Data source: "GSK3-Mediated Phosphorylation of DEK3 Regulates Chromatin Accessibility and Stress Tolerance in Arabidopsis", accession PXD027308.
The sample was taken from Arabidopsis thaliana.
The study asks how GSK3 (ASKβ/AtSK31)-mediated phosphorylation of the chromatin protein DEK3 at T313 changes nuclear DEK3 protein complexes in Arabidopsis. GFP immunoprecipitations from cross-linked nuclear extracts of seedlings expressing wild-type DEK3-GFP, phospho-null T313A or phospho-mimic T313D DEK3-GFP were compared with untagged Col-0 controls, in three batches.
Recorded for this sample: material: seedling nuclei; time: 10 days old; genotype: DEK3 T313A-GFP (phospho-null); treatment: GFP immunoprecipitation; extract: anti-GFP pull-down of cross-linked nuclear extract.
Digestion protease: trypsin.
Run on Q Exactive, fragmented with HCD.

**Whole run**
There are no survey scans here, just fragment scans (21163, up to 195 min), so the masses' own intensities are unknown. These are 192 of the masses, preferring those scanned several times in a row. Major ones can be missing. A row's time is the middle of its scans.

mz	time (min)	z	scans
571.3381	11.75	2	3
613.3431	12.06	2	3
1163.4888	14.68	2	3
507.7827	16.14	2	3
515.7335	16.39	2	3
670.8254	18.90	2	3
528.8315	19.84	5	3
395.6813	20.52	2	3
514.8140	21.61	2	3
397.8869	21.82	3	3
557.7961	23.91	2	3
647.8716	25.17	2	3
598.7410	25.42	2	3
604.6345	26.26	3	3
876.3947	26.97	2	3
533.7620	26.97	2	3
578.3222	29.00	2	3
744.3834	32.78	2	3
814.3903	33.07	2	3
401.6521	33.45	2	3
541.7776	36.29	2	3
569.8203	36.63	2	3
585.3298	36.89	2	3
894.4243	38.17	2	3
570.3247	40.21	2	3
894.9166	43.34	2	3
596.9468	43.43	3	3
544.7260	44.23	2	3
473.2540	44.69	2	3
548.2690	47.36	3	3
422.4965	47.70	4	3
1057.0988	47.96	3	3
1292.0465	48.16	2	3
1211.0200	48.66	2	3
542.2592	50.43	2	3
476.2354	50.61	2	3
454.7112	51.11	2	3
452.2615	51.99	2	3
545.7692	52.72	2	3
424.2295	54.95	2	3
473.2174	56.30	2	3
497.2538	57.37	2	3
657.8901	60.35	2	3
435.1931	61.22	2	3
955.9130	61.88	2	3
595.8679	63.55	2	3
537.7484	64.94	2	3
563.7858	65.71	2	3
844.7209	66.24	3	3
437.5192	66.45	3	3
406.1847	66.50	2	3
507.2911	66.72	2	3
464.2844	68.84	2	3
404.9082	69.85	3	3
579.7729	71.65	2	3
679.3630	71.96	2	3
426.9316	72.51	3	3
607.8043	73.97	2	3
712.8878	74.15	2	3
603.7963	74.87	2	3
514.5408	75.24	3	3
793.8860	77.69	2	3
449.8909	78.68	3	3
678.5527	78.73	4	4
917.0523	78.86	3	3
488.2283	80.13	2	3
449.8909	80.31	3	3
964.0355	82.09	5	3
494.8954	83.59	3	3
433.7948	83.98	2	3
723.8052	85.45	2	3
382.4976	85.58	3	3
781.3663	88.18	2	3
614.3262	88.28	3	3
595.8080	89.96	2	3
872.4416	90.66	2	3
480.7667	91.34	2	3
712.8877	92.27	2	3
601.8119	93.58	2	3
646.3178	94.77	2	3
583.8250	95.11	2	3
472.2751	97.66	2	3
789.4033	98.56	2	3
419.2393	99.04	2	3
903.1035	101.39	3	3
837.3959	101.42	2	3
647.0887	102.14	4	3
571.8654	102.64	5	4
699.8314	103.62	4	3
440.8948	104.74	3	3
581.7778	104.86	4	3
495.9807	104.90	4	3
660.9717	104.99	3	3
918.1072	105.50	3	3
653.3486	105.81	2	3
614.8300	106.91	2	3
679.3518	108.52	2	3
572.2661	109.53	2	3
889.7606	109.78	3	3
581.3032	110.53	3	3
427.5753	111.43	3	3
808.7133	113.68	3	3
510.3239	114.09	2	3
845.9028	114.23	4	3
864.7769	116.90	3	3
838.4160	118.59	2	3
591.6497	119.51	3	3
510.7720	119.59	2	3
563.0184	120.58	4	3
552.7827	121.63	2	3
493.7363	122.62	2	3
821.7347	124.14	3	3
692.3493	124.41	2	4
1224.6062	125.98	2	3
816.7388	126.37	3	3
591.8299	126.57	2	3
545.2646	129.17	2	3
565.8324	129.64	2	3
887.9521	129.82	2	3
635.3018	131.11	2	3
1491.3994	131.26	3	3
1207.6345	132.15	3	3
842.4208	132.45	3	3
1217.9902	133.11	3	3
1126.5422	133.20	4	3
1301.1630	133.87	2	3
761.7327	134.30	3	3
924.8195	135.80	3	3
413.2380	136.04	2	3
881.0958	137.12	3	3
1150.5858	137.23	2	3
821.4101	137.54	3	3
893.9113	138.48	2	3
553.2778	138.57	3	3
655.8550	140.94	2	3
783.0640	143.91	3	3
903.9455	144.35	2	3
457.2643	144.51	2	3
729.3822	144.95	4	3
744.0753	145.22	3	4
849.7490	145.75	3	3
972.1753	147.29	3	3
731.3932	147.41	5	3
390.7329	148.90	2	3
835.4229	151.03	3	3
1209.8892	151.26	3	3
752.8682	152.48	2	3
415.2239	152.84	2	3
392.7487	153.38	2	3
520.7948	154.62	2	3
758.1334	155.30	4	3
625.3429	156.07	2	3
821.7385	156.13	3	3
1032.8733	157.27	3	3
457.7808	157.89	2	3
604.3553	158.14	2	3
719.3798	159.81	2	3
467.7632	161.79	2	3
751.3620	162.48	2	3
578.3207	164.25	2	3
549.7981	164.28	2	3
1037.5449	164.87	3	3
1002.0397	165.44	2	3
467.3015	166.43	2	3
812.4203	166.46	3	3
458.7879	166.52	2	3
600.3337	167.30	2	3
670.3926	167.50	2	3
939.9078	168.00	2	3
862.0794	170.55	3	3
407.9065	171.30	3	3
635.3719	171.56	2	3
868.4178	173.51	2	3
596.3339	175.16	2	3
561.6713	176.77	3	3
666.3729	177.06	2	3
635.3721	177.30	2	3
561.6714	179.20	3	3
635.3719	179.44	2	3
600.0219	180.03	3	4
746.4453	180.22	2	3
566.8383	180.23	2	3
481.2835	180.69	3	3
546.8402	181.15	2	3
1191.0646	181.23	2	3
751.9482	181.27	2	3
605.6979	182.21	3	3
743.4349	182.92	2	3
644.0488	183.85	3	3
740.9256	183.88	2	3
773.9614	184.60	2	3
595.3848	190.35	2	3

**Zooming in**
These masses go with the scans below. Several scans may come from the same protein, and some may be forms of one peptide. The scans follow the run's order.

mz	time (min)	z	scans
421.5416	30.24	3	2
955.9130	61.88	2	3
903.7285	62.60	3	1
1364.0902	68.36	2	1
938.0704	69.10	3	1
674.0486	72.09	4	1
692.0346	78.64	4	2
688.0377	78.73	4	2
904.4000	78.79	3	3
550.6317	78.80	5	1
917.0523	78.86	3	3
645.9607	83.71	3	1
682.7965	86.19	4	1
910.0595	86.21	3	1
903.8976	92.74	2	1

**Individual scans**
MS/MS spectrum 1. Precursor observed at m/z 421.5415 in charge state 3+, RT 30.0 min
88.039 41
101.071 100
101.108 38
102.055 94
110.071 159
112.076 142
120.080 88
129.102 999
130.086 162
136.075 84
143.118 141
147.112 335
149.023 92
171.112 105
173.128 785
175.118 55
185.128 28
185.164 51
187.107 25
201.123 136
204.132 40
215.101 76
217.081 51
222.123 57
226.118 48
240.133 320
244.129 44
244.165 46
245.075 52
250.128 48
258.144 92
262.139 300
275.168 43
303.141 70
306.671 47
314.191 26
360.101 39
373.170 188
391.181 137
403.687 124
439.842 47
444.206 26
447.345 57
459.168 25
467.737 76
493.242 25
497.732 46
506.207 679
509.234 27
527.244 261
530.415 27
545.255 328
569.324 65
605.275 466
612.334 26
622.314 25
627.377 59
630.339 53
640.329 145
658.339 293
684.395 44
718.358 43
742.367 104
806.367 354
Candidate: KEEGTLVDEDK (high)
Protein: DEK domain-containing chromatin-associated protein 3 (DEK3, Q9SUA1)
Annotation:
- y1 +K, 147.11
- y2 +D, 262.14
- y3 +E, 391.18
- y4 +D, 506.21
- y5 +V, 605.28
- y5++, 303.14
- y6 +L, 718.36
- b2 +KE, 258.14
- b4 +EG, 444.21
- b5 +T, 545.26
- b6 +L, 658.34
- y1-H2O, 129.10
- y1-NH3, 130.09
- y2-H2O, 244.13
- y3-H2O, 373.17
- b2-H2O, 240.13
- b5-H2O, 527.24
- b6-H2O, 640.33
- a1, 101.11
- a6, 630.34
- int. VD-CO, 187.11
- int. VD, 215.10
- int. DE-CO, 217.08
- int. DE, 245.08
- int. DED, 360.10
- int. VDED, 459.17
- Imm-D, 88.04
- Imm-E, 102.06

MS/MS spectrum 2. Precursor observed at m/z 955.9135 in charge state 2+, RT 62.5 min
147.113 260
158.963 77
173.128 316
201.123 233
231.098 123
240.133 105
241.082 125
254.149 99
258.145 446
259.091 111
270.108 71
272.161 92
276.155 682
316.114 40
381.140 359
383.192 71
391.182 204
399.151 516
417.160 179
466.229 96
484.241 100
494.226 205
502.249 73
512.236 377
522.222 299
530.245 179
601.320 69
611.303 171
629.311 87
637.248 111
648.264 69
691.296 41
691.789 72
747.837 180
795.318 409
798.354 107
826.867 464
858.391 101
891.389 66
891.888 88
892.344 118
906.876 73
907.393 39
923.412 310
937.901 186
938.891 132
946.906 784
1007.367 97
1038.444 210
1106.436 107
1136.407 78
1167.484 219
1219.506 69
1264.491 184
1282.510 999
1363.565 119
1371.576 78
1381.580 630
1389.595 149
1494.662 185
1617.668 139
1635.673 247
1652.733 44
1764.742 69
Candidate: EEGTLVDEDKGTDMDEK (high)
Protein: DEK domain-containing chromatin-associated protein 3 (DEK3, Q9SUA1)
Annotation:
- y1 +K, 147.11
- y2 +E, 276.16
- y3 +D, 391.18
- y4 +M, 522.22
- y5 +D, 637.25
- y7 +GT, 795.32
- y8 +K, 923.41
- y9 +D, 1038.44
- y10 +E, 1167.48
- y11 +D, 1282.51
- y12 +V, 1381.58
- y12++, 691.30
- y13 +L, 1494.66
- y13++, 747.84
- y14++ +T, 798.35
- y15 +G, 1652.73
- y15++, 826.87
- y16++ +E, 891.39
- b2 +EE, 259.09
- b3 +G, 316.11
- b4 +T, 417.16
- b5 +L, 530.25
- b6 +V, 629.31
- b13, 1389.60
- b15 +MD, 1635.67
- y2-H2O, 258.15
- y11-H2O, 1264.49
- y12-H2O, 1363.57
- b2-H2O, 241.08
- b4-H2O, 399.15
- b5-H2O, 512.24
- b6-H2O, 611.30
- b13-H2O, 1371.58
- b15-H2O, 1617.67
- a2, 231.10
- a5, 502.25
- a6, 601.32
- precursor-H2O++, 946.91
- int. GTL-H2O, 254.15
- int. GTL, 272.16
- y16++ iso1, 891.89

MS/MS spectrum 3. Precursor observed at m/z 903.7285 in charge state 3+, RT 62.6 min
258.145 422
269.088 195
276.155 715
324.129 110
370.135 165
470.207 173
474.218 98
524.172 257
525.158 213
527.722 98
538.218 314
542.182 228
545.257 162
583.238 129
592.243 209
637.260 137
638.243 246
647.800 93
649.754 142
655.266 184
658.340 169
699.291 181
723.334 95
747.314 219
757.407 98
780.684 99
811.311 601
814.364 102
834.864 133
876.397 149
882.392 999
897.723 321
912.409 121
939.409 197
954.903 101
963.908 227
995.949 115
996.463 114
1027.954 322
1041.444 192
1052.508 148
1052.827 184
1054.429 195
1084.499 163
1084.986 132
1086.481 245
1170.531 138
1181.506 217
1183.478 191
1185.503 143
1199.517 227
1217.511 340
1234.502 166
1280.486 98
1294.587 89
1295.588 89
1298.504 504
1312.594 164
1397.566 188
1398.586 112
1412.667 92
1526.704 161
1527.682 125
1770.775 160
Candidate: D(-18.01)GNTGDIKEEGTLVDEDKGTDM(+15.99)DEK (medium); else DGNT(-18.01)GDIKEEGTLVDEDKGTDM(+15.99)DEK (very low)
These differ only in where the modification sits.
Protein: DEK domain-containing chromatin-associated protein 3 (DEK3, Q9SUA1)
Annotation under the best match:
- y2 +EK, 276.16
- y4 +M(+15.99)D, 538.22
- y7 +GTD, 811.31
- y8 +K, 939.41
- y8++, 470.21
- y9 +D, 1054.43
- y9++, 527.72
- y10 +E, 1183.48
- y10++, 592.24
- y11 +D, 1298.50
- y11++, 649.75
- y12 +V, 1397.57
- y12++, 699.29
- y15++ +GTL, 834.86
- y17++ +EE, 963.91
- y18++ +K, 1027.95
- y19++ +I, 1084.50
- y21++ +GD, 1170.53
- y22+++ +T, 814.36
- b3 +D(-18.01)GN, 269.09
- b4 +T, 370.14
- b6 +GD, 542.18
- b7 +I, 655.27
- b9 +KE, 912.41
- b10 +E, 1041.44
- b12 +GT, 1199.52
- b13 +L, 1312.59
- b15 +VD, 1526.70
- b17 +ED, 1770.78
- b21++, 1086.48
- b23++ +M(+15.99)D, 1217.51
- y2-H2O, 258.15
- y4-CH4SO, 474.22
- y10-H2O++, 583.24
- y11-CH4SO, 1234.50
- y11-H2O, 1280.49
- y13-NH3++, 747.31
- y17-H2O++, 954.90
- b6-H2O, 524.17
- b6-NH3, 525.16
- b7-H2O, 637.26
- b7-NH3, 638.24
- b12-H2O, 1181.51
- b13-H2O, 1294.59
- b13-NH3, 1295.59
- b13-H2O++, 647.80
- precursor-CH4SO+++, 882.39
- precursor-H2O+++, 897.72

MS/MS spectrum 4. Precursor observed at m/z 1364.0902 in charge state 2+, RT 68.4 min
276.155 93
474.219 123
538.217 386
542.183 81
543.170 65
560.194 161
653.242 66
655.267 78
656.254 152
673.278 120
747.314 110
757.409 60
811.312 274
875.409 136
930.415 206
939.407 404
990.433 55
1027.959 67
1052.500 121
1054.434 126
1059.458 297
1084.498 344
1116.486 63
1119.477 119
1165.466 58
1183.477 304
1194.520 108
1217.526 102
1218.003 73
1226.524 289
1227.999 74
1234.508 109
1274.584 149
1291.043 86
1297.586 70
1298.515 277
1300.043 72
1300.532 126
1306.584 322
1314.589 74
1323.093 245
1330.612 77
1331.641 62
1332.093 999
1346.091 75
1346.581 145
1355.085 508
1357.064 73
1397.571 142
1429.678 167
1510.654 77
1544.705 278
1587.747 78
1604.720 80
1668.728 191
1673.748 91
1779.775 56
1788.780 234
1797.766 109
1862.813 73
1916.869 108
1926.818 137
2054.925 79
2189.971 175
Candidate: DGNTGDIKEEGTLVDEDKGTDM(+15.99)DEK (high)
Protein: DEK domain-containing chromatin-associated protein 3 (DEK3, Q9SUA1)
Annotation:
- y2 +EK, 276.16
- y4 +M(+15.99)D, 538.22
- y5 +D, 653.24
- y7 +GT, 811.31
- y8 +K, 939.41
- y9 +D, 1054.43
- y10 +E, 1183.48
- y11 +D, 1298.52
- y12 +V, 1397.57
- y13 +L, 1510.65
- y15 +GT, 1668.73
- y16 +E, 1797.77
- y17 +E, 1926.82
- y18++ +K, 1027.96
- y19++ +I, 1084.50
- y24++, 1306.58
- b6, 560.19
- b7 +I, 673.28
- b9 +KE, 930.42
- b10 +E, 1059.46
- b11 +G, 1116.49
- b12 +T, 1217.53
- b13 +L, 1330.61
- b14 +V, 1429.68
- b15 +D, 1544.71
- b16 +E, 1673.75
- b17 +D, 1788.78
- b18 +K, 1916.87
- b21 +GTD, 2189.97
- b23++ +M(+15.99)D, 1226.52
- b24++ +E, 1291.04
- y4-CH4SO, 474.22
- y8-CH4SO, 875.41
- y9-CH4SO, 990.43
- y10-CH4SO, 1119.48
- y10-H2O, 1165.47
- y11-CH4SO, 1234.51
- y13-NH3++, 747.31
- y15-CH4SO, 1604.72
- y17-CH4SO, 1862.81
- y19-CH4SO++, 1052.50
- y24-CH4SO++, 1274.58
- b6-H2O, 542.18
- b6-NH3, 543.17
- b7-H2O, 655.27
- b7-NH3, 656.25
- b23-NH3++, 1218.00
- precursor-CH4SO++, 1332.09
- precursor-H2O++, 1355.09

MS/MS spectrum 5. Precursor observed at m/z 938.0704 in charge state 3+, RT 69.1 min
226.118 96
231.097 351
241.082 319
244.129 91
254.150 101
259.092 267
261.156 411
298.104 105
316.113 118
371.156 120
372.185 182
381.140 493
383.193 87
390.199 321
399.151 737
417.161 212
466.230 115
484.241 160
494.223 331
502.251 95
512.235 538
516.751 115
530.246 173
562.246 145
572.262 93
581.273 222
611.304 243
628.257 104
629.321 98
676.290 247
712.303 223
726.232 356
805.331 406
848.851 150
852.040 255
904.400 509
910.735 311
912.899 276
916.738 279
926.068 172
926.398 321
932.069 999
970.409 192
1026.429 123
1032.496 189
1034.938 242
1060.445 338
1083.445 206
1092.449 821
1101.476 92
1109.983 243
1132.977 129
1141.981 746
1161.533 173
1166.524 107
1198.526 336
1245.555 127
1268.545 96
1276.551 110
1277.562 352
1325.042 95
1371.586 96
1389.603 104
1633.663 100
Relative to scan 2, this peptide measures about 901.38 Da heavier. Shared peaks include that scan's b2, b3, b4, b5 and b13. Moved by the same mass, divided by the ion's charge: scan 2's y12++ to 1141.98 (y20++ here), y13++ to 1198.53 (y21++ here), y15++ to 1277.56 (y23++ here).
Candidate: EEGTLVDEDKGTDM(+15.99)DEKVENGDENK (high)
Protein: DEK domain-containing chromatin-associated protein 3 (DEK3, Q9SUA1)
Annotation:
- y2 +NK, 261.16
- y3 +E, 390.20
- y5 +GD, 562.25
- y6 +N, 676.29
- y7 +E, 805.33
- y8 +V, 904.40
- y9 +K, 1032.50
- y9++, 516.75
- y10 +E, 1161.53
- y10++, 581.27
- y12++ +M(+15.99)D, 712.30
- y15++ +GTD, 848.85
- y16++ +K, 912.90
- y17++ +D, 970.41
- y18++ +E, 1034.94
- y19++ +D, 1092.45
- y20++ +V, 1141.98
- y21++ +L, 1198.53
- y23++ +GT, 1277.56
- y23+++, 852.04
- b2 +EE, 259.09
- b3 +G, 316.11
- b4 +T, 417.16
- b5 +L, 530.25
- b13, 1389.60
- y2-NH3, 244.13
- y3-H2O, 372.19
- y10-H2O++, 572.26
- y18-NH3++, 1026.43
- y19-H2O++, 1083.45
- y20-CH4SO++, 1109.98
- y20-H2O++, 1132.98
- y21-CH4SO++, 1166.52
- y23-CH4SO++, 1245.56
- y23-H2O++, 1268.55
- b2-H2O, 241.08
- b3-H2O, 298.10
- b4-H2O, 399.15
- b5-H2O, 512.24
- b6-H2O, 611.30
- b13-H2O, 1371.59
- b15-H2O, 1633.66
- b19-NH3++, 1060.45
- b24-NH3++, 1325.04
- a2, 231.10
- a5, 502.25
- precursor-CH4SO+++, 916.74
- precursor-H2O+++, 932.07

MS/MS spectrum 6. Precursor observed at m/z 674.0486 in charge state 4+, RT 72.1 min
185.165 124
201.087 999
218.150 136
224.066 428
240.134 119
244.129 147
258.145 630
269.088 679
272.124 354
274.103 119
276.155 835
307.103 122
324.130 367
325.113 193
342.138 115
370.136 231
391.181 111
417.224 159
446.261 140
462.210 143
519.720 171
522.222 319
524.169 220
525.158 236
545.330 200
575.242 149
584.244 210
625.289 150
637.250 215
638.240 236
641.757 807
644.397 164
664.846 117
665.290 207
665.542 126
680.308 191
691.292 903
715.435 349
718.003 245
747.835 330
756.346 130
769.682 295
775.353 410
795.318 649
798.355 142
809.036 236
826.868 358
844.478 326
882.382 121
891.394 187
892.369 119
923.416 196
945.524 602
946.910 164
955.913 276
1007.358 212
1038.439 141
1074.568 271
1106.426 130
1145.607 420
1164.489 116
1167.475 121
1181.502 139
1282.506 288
Against scan 2, the neutral mass is about 782.35 Da heavier. Recurring here: scan 2's y9, y10, y11, y12++, y13++, y14++, y15++ and y16++.
Candidate: D(-18.01)GNTGDIKEEGTLVDEDKGTDMDEK (medium); else DGNTGD(-18.01)IKEEGTLVDEDKGTDMDEK (very low)
These differ only in where the modification sits.
Protein: DEK domain-containing chromatin-associated protein 3 (DEK3, Q9SUA1), if the peptide is right
Annotation under the best match:
- y2 +EK, 276.16
- y3 +D, 391.18
- y4 +M, 522.22
- y5 +D, 637.25
- y7 +GT, 795.32
- y8 +K, 923.42
- y8++, 462.21
- y9 +D, 1038.44
- y9++, 519.72
- y10 +E, 1167.48
- y10++, 584.24
- y11 +D, 1282.51
- y11++, 641.76
- y12++ +V, 691.29
- y13++ +L, 747.84
- y14++ +T, 798.36
- y15++ +G, 826.87
- y16++ +E, 891.39
- y17++ +E, 955.91
- y18+++ +K, 680.31
- y19+++ +I, 718.00
- y20+++ +D, 756.35
- y21+++ +G, 775.35
- y22+++ +T, 809.04
- b3 +D(-18.01)GN, 269.09
- b4 +T, 370.14
- y2-H2O, 258.15
- y10-H2O++, 575.24
- y16-H2O++, 882.38
- y17-H2O++, 946.91
- b6-H2O, 524.17
- b6-NH3, 525.16
- b7-NH3, 638.24
- b12-H2O, 1181.50
- a4, 342.14
- int. DK, 244.13
- int. TGD, 274.10

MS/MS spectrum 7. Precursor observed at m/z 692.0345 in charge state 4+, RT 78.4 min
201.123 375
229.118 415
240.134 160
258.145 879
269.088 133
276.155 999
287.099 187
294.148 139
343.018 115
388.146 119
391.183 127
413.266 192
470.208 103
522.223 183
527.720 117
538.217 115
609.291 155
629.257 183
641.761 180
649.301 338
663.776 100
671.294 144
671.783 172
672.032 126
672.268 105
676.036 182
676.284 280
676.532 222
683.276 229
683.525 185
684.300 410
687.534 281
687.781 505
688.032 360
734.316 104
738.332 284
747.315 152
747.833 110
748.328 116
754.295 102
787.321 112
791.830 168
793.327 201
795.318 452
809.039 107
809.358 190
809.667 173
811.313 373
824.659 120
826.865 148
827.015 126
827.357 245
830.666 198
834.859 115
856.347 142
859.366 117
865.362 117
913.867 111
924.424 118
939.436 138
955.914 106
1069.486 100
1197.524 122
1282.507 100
Against scan 4, the neutral mass is about 37.94 Da heavier. Recurring here: scan 4's y2, y4 and y7.
Candidate: DGNTGDIKEEGTLVDEDKGTDM(+15.99)DEK, carrying a calcium ion in place of two protons (+37.947 Da) at an undetermined site (fairly high)
Protein: DEK domain-containing chromatin-associated protein 3 (DEK3, Q9SUA1)
Annotation:
- y2 +EK, 276.16
- y3 +D, 391.18
- y4 +M(+15.99), 538.22
- y6 +TD, 754.30
- y7 +G, 811.31
- y8++ +K, 470.21
- y9++ +D, 527.72
- y15++, 834.86
- y21+++, 793.33
- y22+++ +T, 827.02
- b3 +DGN, 287.10
- b4 +T, 388.15
- b14++, 734.32
- b15++ +D, 791.83
- b16++ +E, 856.35
- b17++ +D, 913.87
- b23+++, 830.67
- y2-H2O, 258.15
- y13-NH3++, 747.32
- b3-H2O, 269.09
- precursor-CH4SO++++, 676.04
- precursor-H2O++++, 687.53
- precursor-NH3++++, 687.78
- precursor-CH4SO++++ iso1, 676.28
- precursor-CH4SO++++ iso2, 676.53
- precursor-NH3++++ iso1, 688.03
- y22+++ iso1, 827.36

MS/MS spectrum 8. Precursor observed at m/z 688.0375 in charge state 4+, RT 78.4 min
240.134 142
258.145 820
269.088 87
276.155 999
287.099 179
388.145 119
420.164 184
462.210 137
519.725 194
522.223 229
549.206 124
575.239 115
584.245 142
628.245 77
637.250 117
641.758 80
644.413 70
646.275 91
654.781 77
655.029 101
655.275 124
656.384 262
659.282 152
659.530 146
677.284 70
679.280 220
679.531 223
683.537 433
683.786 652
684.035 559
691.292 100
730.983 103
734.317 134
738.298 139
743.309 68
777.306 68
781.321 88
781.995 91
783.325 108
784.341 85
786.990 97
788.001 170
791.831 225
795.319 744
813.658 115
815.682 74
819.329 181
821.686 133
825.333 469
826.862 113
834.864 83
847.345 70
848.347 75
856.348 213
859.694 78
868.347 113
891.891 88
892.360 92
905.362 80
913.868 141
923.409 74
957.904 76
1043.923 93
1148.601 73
Against scan 7, this peptide measures about 15.99 Da lighter. The peaks in common include that scan's b3, b4, b14++, b15++, b16++, b17++ and y2. Shifted by that mass, divided by the ion's charge: that scan's b23+++ to 825.33, y4 to 522.22, y6 to 738.30, y7 to 795.32, y8++ to 462.21.
Candidate: DGNTGDIKEEGTLVDEDKGTDMDEK, carrying a calcium ion in place of two protons (+37.947 Da) at an undetermined site (fairly high)
Protein: DEK domain-containing chromatin-associated protein 3 (DEK3, Q9SUA1)
Annotation:
- y2 +EK, 276.16
- y4 +MD, 522.22
- y5 +D, 637.25
- y6 +T, 738.30
- y7 +G, 795.32
- y8 +K, 923.41
- y8++, 462.21
- y9++ +D, 519.73
- y10++ +E, 584.25
- y11++ +D, 641.76
- y12++ +V, 691.29
- y15++ +GTL, 826.86
- y21+++, 788.00
- y22+++ +T, 821.69
- y23+++ +N, 859.69
- y24++++ +G, 659.28
- b3 +DGN, 287.10
- b4 +T, 388.15
- b10++, 549.21
- b12++ +GT, 628.25
- b14++ +LV, 734.32
- b15++ +D, 791.83
- b16++ +E, 856.35
- b17++ +D, 913.87
- b21+++, 743.31
- b22+++ +M, 786.99
- b23+++ +D, 825.33
- b24+++ +E, 868.35
- y2-H2O, 258.15
- y7-H2O, 777.31
- y10-H2O++, 575.24
- b3-H2O, 269.09
- b8-NH3, 784.34
- b15-NH3++, 783.33
- b16-H2O++, 847.35
- precursor-H2O++++, 683.54
- precursor-NH3++++, 683.79
- y24++++ iso1, 659.53
- precursor-NH3++++ iso1, 684.04

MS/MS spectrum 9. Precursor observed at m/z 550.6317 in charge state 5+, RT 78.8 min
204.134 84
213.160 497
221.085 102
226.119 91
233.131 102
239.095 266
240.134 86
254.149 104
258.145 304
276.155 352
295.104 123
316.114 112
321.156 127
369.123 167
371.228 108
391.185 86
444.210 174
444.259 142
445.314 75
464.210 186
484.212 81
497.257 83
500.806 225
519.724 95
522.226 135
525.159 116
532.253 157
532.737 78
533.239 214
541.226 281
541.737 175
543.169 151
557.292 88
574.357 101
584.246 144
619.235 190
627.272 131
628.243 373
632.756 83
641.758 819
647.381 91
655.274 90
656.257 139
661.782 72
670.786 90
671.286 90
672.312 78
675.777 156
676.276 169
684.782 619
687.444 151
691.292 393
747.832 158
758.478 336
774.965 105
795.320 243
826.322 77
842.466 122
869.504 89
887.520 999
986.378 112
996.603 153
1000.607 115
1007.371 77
Candidate: DGNTGDIKEEGTLVDEDKGTDMDEK and a calcium ion in place of two protons (+37.947 Da), position not fixed by the fragments (low)
Protein: DEK domain-containing chromatin-associated protein 3 (DEK3, Q9SUA1), if the peptide is right
Annotation:
- y2 +EK, 276.16
- y3 +D, 391.19
- y4 +M, 522.23
- y7 +GTD, 795.32
- y9++ +DK, 519.72
- y10++ +E, 584.25
- y11++ +D, 641.76
- y12++ +V, 691.29
- y13++ +L, 747.83
- b12++, 628.24
- b13++ +L, 684.78
- b19+++, 671.29
- y2-H2O, 258.15
- y5-H2O, 619.24
- y11-H2O++, 632.76
- b6-NH3, 543.17
- b7-H2O, 655.27
- b7-NH3, 656.26
- b13-H2O++, 675.78
- b13-NH3++, 676.28
- int. LV, 213.16
- int. GTLV, 371.23

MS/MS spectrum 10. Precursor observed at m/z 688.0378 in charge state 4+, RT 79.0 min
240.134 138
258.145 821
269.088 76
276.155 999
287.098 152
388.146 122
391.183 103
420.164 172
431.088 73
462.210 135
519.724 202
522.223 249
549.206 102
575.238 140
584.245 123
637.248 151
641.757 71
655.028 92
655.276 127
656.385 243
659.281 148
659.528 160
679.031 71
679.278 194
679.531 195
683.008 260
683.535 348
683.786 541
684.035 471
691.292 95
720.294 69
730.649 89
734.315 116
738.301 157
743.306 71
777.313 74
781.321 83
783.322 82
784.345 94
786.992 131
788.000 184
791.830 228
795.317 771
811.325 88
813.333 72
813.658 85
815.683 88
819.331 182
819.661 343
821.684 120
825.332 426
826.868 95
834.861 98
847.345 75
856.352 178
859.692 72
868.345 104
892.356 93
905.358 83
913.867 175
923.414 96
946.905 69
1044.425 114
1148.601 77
Same precursor as scan 8. Recurring here: scan 8's y10++, y11++, y12++, y15++, y21+++, y22+++, y23+++ and y24++++.
Candidate: DGNTGDIKEEGTLVDEDKGTDMDEK plus a calcium ion in place of two protons (+37.947 Da), site not determined (fairly high)
Protein: DEK domain-containing chromatin-associated protein 3 (DEK3, Q9SUA1)
Annotation:
- y2 +EK, 276.16
- y3 +D, 391.18
- y4 +M, 522.22
- y5 +D, 637.25
- y6 +T, 738.30
- y7 +G, 795.32
- y8 +K, 923.41
- y8++, 462.21
- y9++ +D, 519.72
- y10++ +E, 584.25
- y11++ +D, 641.76
- y12++ +V, 691.29
- y15++ +GTL, 826.87
- y19+++, 730.65
- y21+++ +GD, 788.00
- y22+++ +T, 821.68
- y23+++ +N, 859.69
- y24++++ +G, 659.28
- b3 +DGN, 287.10
- b4 +T, 388.15
- b10++, 549.21
- b14++, 734.32
- b15++ +D, 791.83
- b16++ +E, 856.35
- b17++ +D, 913.87
- b21+++, 743.31
- b22+++ +M, 786.99
- b23+++ +D, 825.33
- b24+++ +E, 868.35
- y2-H2O, 258.15
- y7-H2O, 777.31
- y10-H2O++, 575.24
- b3-H2O, 269.09
- b8-NH3, 784.35
- b15-NH3++, 783.32
- b16-H2O++, 847.35
- b17-NH3++, 905.36
- precursor-H2O++++, 683.54
- precursor-NH3++++, 683.79
- y24++++ iso1, 659.53
- precursor-NH3++++ iso1, 684.04

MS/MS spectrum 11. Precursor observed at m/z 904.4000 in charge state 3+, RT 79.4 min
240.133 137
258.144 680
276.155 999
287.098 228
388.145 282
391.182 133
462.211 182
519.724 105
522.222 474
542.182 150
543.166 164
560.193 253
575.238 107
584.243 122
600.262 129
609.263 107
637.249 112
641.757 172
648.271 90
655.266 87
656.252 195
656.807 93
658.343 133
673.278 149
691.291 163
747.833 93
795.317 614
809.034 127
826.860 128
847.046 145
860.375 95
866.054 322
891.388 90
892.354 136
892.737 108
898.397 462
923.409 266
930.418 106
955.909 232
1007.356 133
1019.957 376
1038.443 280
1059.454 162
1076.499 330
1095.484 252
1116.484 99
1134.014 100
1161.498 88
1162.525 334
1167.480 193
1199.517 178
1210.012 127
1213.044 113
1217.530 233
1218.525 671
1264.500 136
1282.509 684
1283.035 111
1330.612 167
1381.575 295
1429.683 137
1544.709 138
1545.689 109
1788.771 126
Compared with scan 4, the neutral mass is about 15.99 Da lighter. Shared peaks include scan 4's b10, b11, b12, b13, b14, b15, b17 and y2. Shifted by that mass, divided by the ion's charge: that scan's b23++ to 1218.53, b24++ to 1283.04, y4 to 522.22, y5 to 637.25, y7 to 795.32.
Candidate: DGNTGDIKEEGTLVDEDKGTDMDEK (high)
Protein: DEK domain-containing chromatin-associated protein 3 (DEK3, Q9SUA1)
Annotation:
- y2 +EK, 276.16
- y3 +D, 391.18
- y4 +M, 522.22
- y5 +D, 637.25
- y7 +GT, 795.32
- y8 +K, 923.41
- y8++, 462.21
- y9 +D, 1038.44
- y9++, 519.72
- y10 +E, 1167.48
- y10++, 584.24
- y11 +D, 1282.51
- y11++, 641.76
- y12 +V, 1381.58
- y12++, 691.29
- y13++ +L, 747.83
- y15++ +GT, 826.86
- y16++ +E, 891.39
- y17++ +E, 955.91
- y18++ +K, 1019.96
- y19++ +I, 1076.50
- y20++ +D, 1134.01
- y21++ +G, 1162.53
- y22++ +T, 1213.04
- y22+++, 809.03
- y23+++ +N, 847.05
- y24+++ +G, 866.05
- b3 +DGN, 287.10
- b4 +T, 388.15
- b6 +GD, 560.19
- b7 +I, 673.28
- b9 +KE, 930.42
- b10 +E, 1059.45
- b11 +G, 1116.48
- b12 +T, 1217.53
- b12++, 609.26
- b13 +L, 1330.61
- b14 +V, 1429.68
- b15 +D, 1544.71
- b17 +ED, 1788.77
- b21++, 1095.48
- b23++ +MD, 1218.53
- b24++ +E, 1283.04
- y2-H2O, 258.14
- y10-H2O++, 575.24
- y11-H2O, 1264.50
- b6-H2O, 542.18
- b6-NH3, 543.17
- b7-H2O, 655.27
- b7-NH3, 656.25
- b12-H2O, 1199.52
- b12-H2O++, 600.26
- b13-H2O++, 656.81
- b23-NH3++, 1210.01
- precursor-H2O+++, 898.40

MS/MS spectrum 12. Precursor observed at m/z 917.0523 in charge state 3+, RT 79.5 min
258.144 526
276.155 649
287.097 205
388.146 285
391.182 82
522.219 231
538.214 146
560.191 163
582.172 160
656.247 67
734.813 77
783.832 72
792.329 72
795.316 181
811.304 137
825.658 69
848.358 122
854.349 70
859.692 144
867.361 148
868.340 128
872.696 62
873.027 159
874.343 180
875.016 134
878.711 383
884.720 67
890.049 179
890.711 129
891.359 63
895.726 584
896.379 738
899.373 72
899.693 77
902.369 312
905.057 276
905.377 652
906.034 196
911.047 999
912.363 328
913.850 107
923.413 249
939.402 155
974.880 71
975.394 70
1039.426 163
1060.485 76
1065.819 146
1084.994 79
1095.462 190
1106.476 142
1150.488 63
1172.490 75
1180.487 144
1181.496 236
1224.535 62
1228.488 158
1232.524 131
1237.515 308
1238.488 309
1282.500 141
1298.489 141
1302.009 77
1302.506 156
Candidate: DGNTGDIKEEGTLVDEDKGTDMDEK + a potassium ion in place of a proton (+37.956 Da) (site open) (low)
Protein: DEK domain-containing chromatin-associated protein 3 (DEK3, Q9SUA1), if the peptide is right
Annotation:
- y2 +EK, 276.16
- y3 +D, 391.18
- y4 +M, 522.22
- y7 +GTD, 795.32
- y8 +K, 923.41
- y11 +DED, 1282.50
- y17++, 974.88
- y19++ +IK, 1095.46
- y21++ +GD, 1181.50
- y23+++ +NT, 859.69
- b3 +DGN, 287.10
- b4 +T, 388.15
- b6 +GD, 560.19
- b17++, 913.85
- b23++, 1237.52
- b24++ +E, 1302.01
- y2-H2O, 258.14
- y21-H2O++, 1172.49
- b7-NH3, 656.25
- b23-H2O++, 1228.49
- precursor-H2O+++, 911.05
- b24++ iso1, 1302.51

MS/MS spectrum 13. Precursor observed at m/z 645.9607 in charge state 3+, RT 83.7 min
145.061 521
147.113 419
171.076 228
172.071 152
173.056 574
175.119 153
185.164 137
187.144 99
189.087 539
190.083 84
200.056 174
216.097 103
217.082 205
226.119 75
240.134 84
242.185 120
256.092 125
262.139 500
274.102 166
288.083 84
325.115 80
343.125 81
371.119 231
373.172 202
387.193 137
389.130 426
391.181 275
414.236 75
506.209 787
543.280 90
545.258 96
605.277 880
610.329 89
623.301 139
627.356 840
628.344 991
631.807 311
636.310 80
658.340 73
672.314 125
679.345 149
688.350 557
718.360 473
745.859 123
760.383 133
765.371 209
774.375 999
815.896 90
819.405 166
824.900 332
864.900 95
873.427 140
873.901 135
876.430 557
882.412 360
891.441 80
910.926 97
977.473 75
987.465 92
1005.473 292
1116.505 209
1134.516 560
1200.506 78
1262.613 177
Relative to scan 1, this peptide measures about 673.26 Da heavier. Shared peaks include that scan's y1, y2, y3, y4, y5 and y6.
Candidate: DGN(+0.98)TGDIKEEGTLVDEDK (high)
Protein: DEK domain-containing chromatin-associated protein 3 (DEK3, Q9SUA1)
Annotation:
- y1 +K, 147.11
- y2 +D, 262.14
- y3 +E, 391.18
- y4 +D, 506.21
- y5 +V, 605.28
- y6 +L, 718.36
- y7 +T, 819.41
- y8 +G, 876.43
- y9 +E, 1005.47
- y10 +E, 1134.52
- y11 +K, 1262.61
- y11++, 631.81
- y12++ +I, 688.35
- y13++ +D, 745.86
- y14++ +G, 774.38
- y15++ +T, 824.90
- y16++ +N(+0.98), 882.41
- y17++ +G, 910.93
- b2 +DG, 173.06
- b3 +N(+0.98), 288.08
- b4 +T, 389.13
- y3-H2O, 373.17
- y9-H2O, 987.47
- y10-H2O, 1116.51
- y11-NH3++, 623.30
- y12-H2O++, 679.35
- y14-H2O++, 765.37
- y15-H2O++, 815.90
- y16-NH3++, 873.90
- b4-H2O, 371.12
- b12-H2O, 1200.51
- a2, 145.06
- int. N(+0.98)T-CO, 189.09
- int. N(+0.98)T, 217.08
- int. IK, 242.19
- int. GN(+0.98)T-H2O, 256.09
- int. GN(+0.98)T, 274.10
- int. GDIK, 414.24

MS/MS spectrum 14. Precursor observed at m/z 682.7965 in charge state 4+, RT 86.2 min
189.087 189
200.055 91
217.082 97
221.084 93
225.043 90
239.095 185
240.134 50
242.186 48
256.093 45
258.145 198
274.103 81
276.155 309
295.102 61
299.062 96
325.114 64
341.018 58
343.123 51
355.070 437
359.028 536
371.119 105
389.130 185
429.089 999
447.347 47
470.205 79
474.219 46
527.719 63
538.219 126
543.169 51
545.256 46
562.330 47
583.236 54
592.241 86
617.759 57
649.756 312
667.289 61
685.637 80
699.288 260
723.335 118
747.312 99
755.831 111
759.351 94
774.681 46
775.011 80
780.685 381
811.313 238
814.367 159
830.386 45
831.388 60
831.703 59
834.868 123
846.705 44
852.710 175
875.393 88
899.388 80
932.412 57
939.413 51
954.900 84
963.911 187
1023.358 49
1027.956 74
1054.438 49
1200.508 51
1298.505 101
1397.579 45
Compared with scan 4, the neutral mass is about 0.99 Da heavier. The peaks in common include that scan's y2, y4, y7, y8, y9, y11, y12 and y18++.
Candidate: DGN(+0.98)TGDIKEEGTLVDEDKGTDM(+15.99)DEK (fairly high)
Protein: DEK domain-containing chromatin-associated protein 3 (DEK3, Q9SUA1)
Annotation:
- y2 +EK, 276.16
- y4 +M(+15.99)D, 538.22
- y7 +GTD, 811.31
- y8 +K, 939.41
- y8++, 470.21
- y9 +D, 1054.44
- y9++, 527.72
- y10++ +E, 592.24
- y11 +D, 1298.51
- y11++, 649.76
- y12 +V, 1397.58
- y12++, 699.29
- y13++ +L, 755.83
- y15++ +GT, 834.87
- y16++ +E, 899.39
- y17++ +E, 963.91
- y18++ +K, 1027.96
- y18+++, 685.64
- y19+++ +I, 723.34
- y21+++ +GD, 780.69
- y22+++ +T, 814.37
- y23+++ +N(+0.98), 852.71
- b4, 389.13
- y2-H2O, 258.15
- y4-CH4SO, 474.22
- y10-H2O++, 583.24
- y11-CH4SO++, 617.76
- y12-CH4SO++, 667.29
- y13-NH3++, 747.31
- y17-H2O++, 954.90
- b4-H2O, 371.12
- b6-H2O, 543.17
- b12-H2O, 1200.51
- int. N(+0.98)T-CO, 189.09
- int. N(+0.98)T, 217.08
- int. IK, 242.19
- int. GN(+0.98)T-H2O, 256.09
- int. GN(+0.98)T, 274.10

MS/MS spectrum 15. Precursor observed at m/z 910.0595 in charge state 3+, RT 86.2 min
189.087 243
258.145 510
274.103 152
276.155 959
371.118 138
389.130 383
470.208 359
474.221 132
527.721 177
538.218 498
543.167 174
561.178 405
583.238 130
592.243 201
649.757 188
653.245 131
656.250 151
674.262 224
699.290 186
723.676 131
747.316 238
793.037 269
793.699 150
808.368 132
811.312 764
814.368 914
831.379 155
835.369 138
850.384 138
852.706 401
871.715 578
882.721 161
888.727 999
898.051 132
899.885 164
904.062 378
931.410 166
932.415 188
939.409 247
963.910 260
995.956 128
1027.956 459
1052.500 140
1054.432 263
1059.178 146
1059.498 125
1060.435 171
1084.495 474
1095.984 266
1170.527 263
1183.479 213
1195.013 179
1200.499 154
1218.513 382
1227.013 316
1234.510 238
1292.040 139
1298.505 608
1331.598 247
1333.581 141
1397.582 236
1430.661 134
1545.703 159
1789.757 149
Same neutral mass as scan 14, at another charge and at about the same time. Shared peaks include scan 14's y11, y11++, y12, y12++, y17++, y18++, y22+++ and y23+++.
Candidate: DGN(+0.98)TGDIKEEGTLVDEDKGTDM(+15.99)DEK (fairly high)
Protein: DEK domain-containing chromatin-associated protein 3 (DEK3, Q9SUA1)
Annotation:
- y2 +EK, 276.16
- y4 +M(+15.99)D, 538.22
- y5 +D, 653.25
- y7 +GT, 811.31
- y8 +K, 939.41
- y8++, 470.21
- y9 +D, 1054.43
- y9++, 527.72
- y10 +E, 1183.48
- y10++, 592.24
- y11 +D, 1298.51
- y11++, 649.76
- y12 +V, 1397.58
- y12++, 699.29
- y17++, 963.91
- y18++ +K, 1027.96
- y19++ +I, 1084.50
- y21++ +GD, 1170.53
- y22+++ +T, 814.37
- y23+++ +N(+0.98), 852.71
- y24+++ +G, 871.72
- b4, 389.13
- b6 +GD, 561.18
- b7 +I, 674.26
- b10 +KEE, 1060.44
- b12 +GT, 1218.51
- b13 +L, 1331.60
- b14 +V, 1430.66
- b15 +D, 1545.70
- b17 +ED, 1789.76
- b21++, 1095.98
- b23++ +M(+15.99)D, 1227.01
- y2-H2O, 258.15
- y4-CH4SO, 474.22
- y10-H2O++, 583.24
- y11-CH4SO, 1234.51
- y12-CH4SO, 1333.58
- y13-NH3++, 747.32
- y18-CH4SO++, 995.96
- y19-CH4SO++, 1052.50
- b4-H2O, 371.12
- b6-H2O, 543.17
- b7-H2O, 656.25
- b12-H2O, 1200.50
- precursor-CH4SO+++, 888.73
- precursor-H2O+++, 904.06
- int. GN(+0.98)T, 274.10

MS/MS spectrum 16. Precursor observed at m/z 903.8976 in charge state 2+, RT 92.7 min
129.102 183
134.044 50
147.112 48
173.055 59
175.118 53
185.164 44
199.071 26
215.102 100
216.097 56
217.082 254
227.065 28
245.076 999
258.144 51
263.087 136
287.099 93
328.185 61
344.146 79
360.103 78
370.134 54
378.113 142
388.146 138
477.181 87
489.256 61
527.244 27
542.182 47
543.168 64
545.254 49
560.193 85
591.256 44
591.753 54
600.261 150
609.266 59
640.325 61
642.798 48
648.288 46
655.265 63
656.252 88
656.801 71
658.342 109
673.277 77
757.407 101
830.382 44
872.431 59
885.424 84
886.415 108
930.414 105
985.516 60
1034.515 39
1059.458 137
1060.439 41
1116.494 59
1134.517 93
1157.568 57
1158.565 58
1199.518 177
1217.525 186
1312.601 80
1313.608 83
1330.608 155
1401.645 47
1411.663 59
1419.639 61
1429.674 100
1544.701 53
Compared with scan 11, this peptide measures about 904.40 Da lighter. The peaks in common include that scan's b7, b9, b10, b12, b12++, b13, b14 and b15. Shifted by that mass: that scan's y9 to 134.04 (y1 here), y10 to 263.09 (y2 here), y11 to 378.11 (y3 here), y12 to 477.18 (y4 here).
Candidate: DGNTGDIKEEGTLVDED (high)
Protein: DEK domain-containing chromatin-associated protein 3 (DEK3, Q9SUA1)
Annotation:
- y1 +D, 134.04
- y2 +E, 263.09
- y3 +D, 378.11
- y4 +V, 477.18
- y10, 1134.52
- y13 +GDI, 1419.64
- b2 +DG, 173.06
- b3 +N, 287.10
- b4 +T, 388.15
- b6 +GD, 560.19
- b7 +I, 673.28
- b9 +KE, 930.41
- b10 +E, 1059.46
- b12 +GT, 1217.53
- b12++, 609.27
- b13 +L, 1330.61
- b14 +V, 1429.67
- b15 +D, 1544.70
- y2-H2O, 245.08
- y3-H2O, 360.10
- y13-H2O, 1401.65
- b4-H2O, 370.13
- b6-H2O, 542.18
- b6-NH3, 543.17
- b7-H2O, 655.27
- b7-NH3, 656.25
- b12-H2O, 1199.52
- b12-H2O++, 600.26
- b13-H2O, 1312.60
- b13-H2O++, 656.80
- b14-H2O, 1411.66
- int. VD, 215.10
- int. NT, 216.10
- int. KE, 258.14
- int. LVD, 328.19
- int. VDE, 344.15
- b13-H2O iso1, 1313.61

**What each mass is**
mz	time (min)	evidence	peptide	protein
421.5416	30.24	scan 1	KEEGTLVDEDK	DEK3
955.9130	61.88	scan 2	EEGTLVDEDKGTDMDEK	DEK3
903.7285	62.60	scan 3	D(-18.01)GNTGDIKEEGTLVDEDKGTDM(+15.99)DEK (site uncertain)	DEK3
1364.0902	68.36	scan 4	DGNTGDIKEEGTLVDEDKGTDM(+15.99)DEK	DEK3
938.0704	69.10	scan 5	EEGTLVDEDKGTDM(+15.99)DEKVENGDENK	DEK3
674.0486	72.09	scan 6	D(-18.01)GNTGDIKEEGTLVDEDKGTDMDEK (uncertain)	DEK3, if the peptide is right
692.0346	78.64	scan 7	DGNTGDIKEEGTLVDEDKGTDM(+15.99)DEK with a calcium ion in place of two protons (+37.947 Da) (unlocalised)	DEK3
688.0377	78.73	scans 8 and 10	DGNTGDIKEEGTLVDEDKGTDMDEK, carrying a calcium ion in place of two protons (+37.947 Da) at an undetermined site	DEK3
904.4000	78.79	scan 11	DGNTGDIKEEGTLVDEDKGTDMDEK	DEK3
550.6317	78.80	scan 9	DGNTGDIKEEGTLVDEDKGTDMDEK, carrying a calcium ion in place of two protons (+37.947 Da) at an undetermined site (only a guess)	DEK3, if the peptide is right
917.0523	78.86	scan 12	DGNTGDIKEEGTLVDEDKGTDMDEK and a potassium ion in place of a proton (+37.956 Da), position not fixed by the fragments (only a guess)	DEK3, if the peptide is right
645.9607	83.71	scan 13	DGN(+0.98)TGDIKEEGTLVDEDK	DEK3
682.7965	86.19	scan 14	DGN(+0.98)TGDIKEEGTLVDEDKGTDM(+15.99)DEK	DEK3
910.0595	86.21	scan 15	DGN(+0.98)TGDIKEEGTLVDEDKGTDM(+15.99)DEK	DEK3
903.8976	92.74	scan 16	DGNTGDIKEEGTLVDED	DEK3

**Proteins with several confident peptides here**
- Scans 1, 2, 3, 4, 5, 7, 8, 10, 11, 13, 14, 15 and 16: 6 peptides of DEK domain-containing chromatin-associated protein 3 (DEK3, Q9SUA1). These scans cover residues 175-207 of its 763 residues. Scans 6, 9 and 12 may belong here too.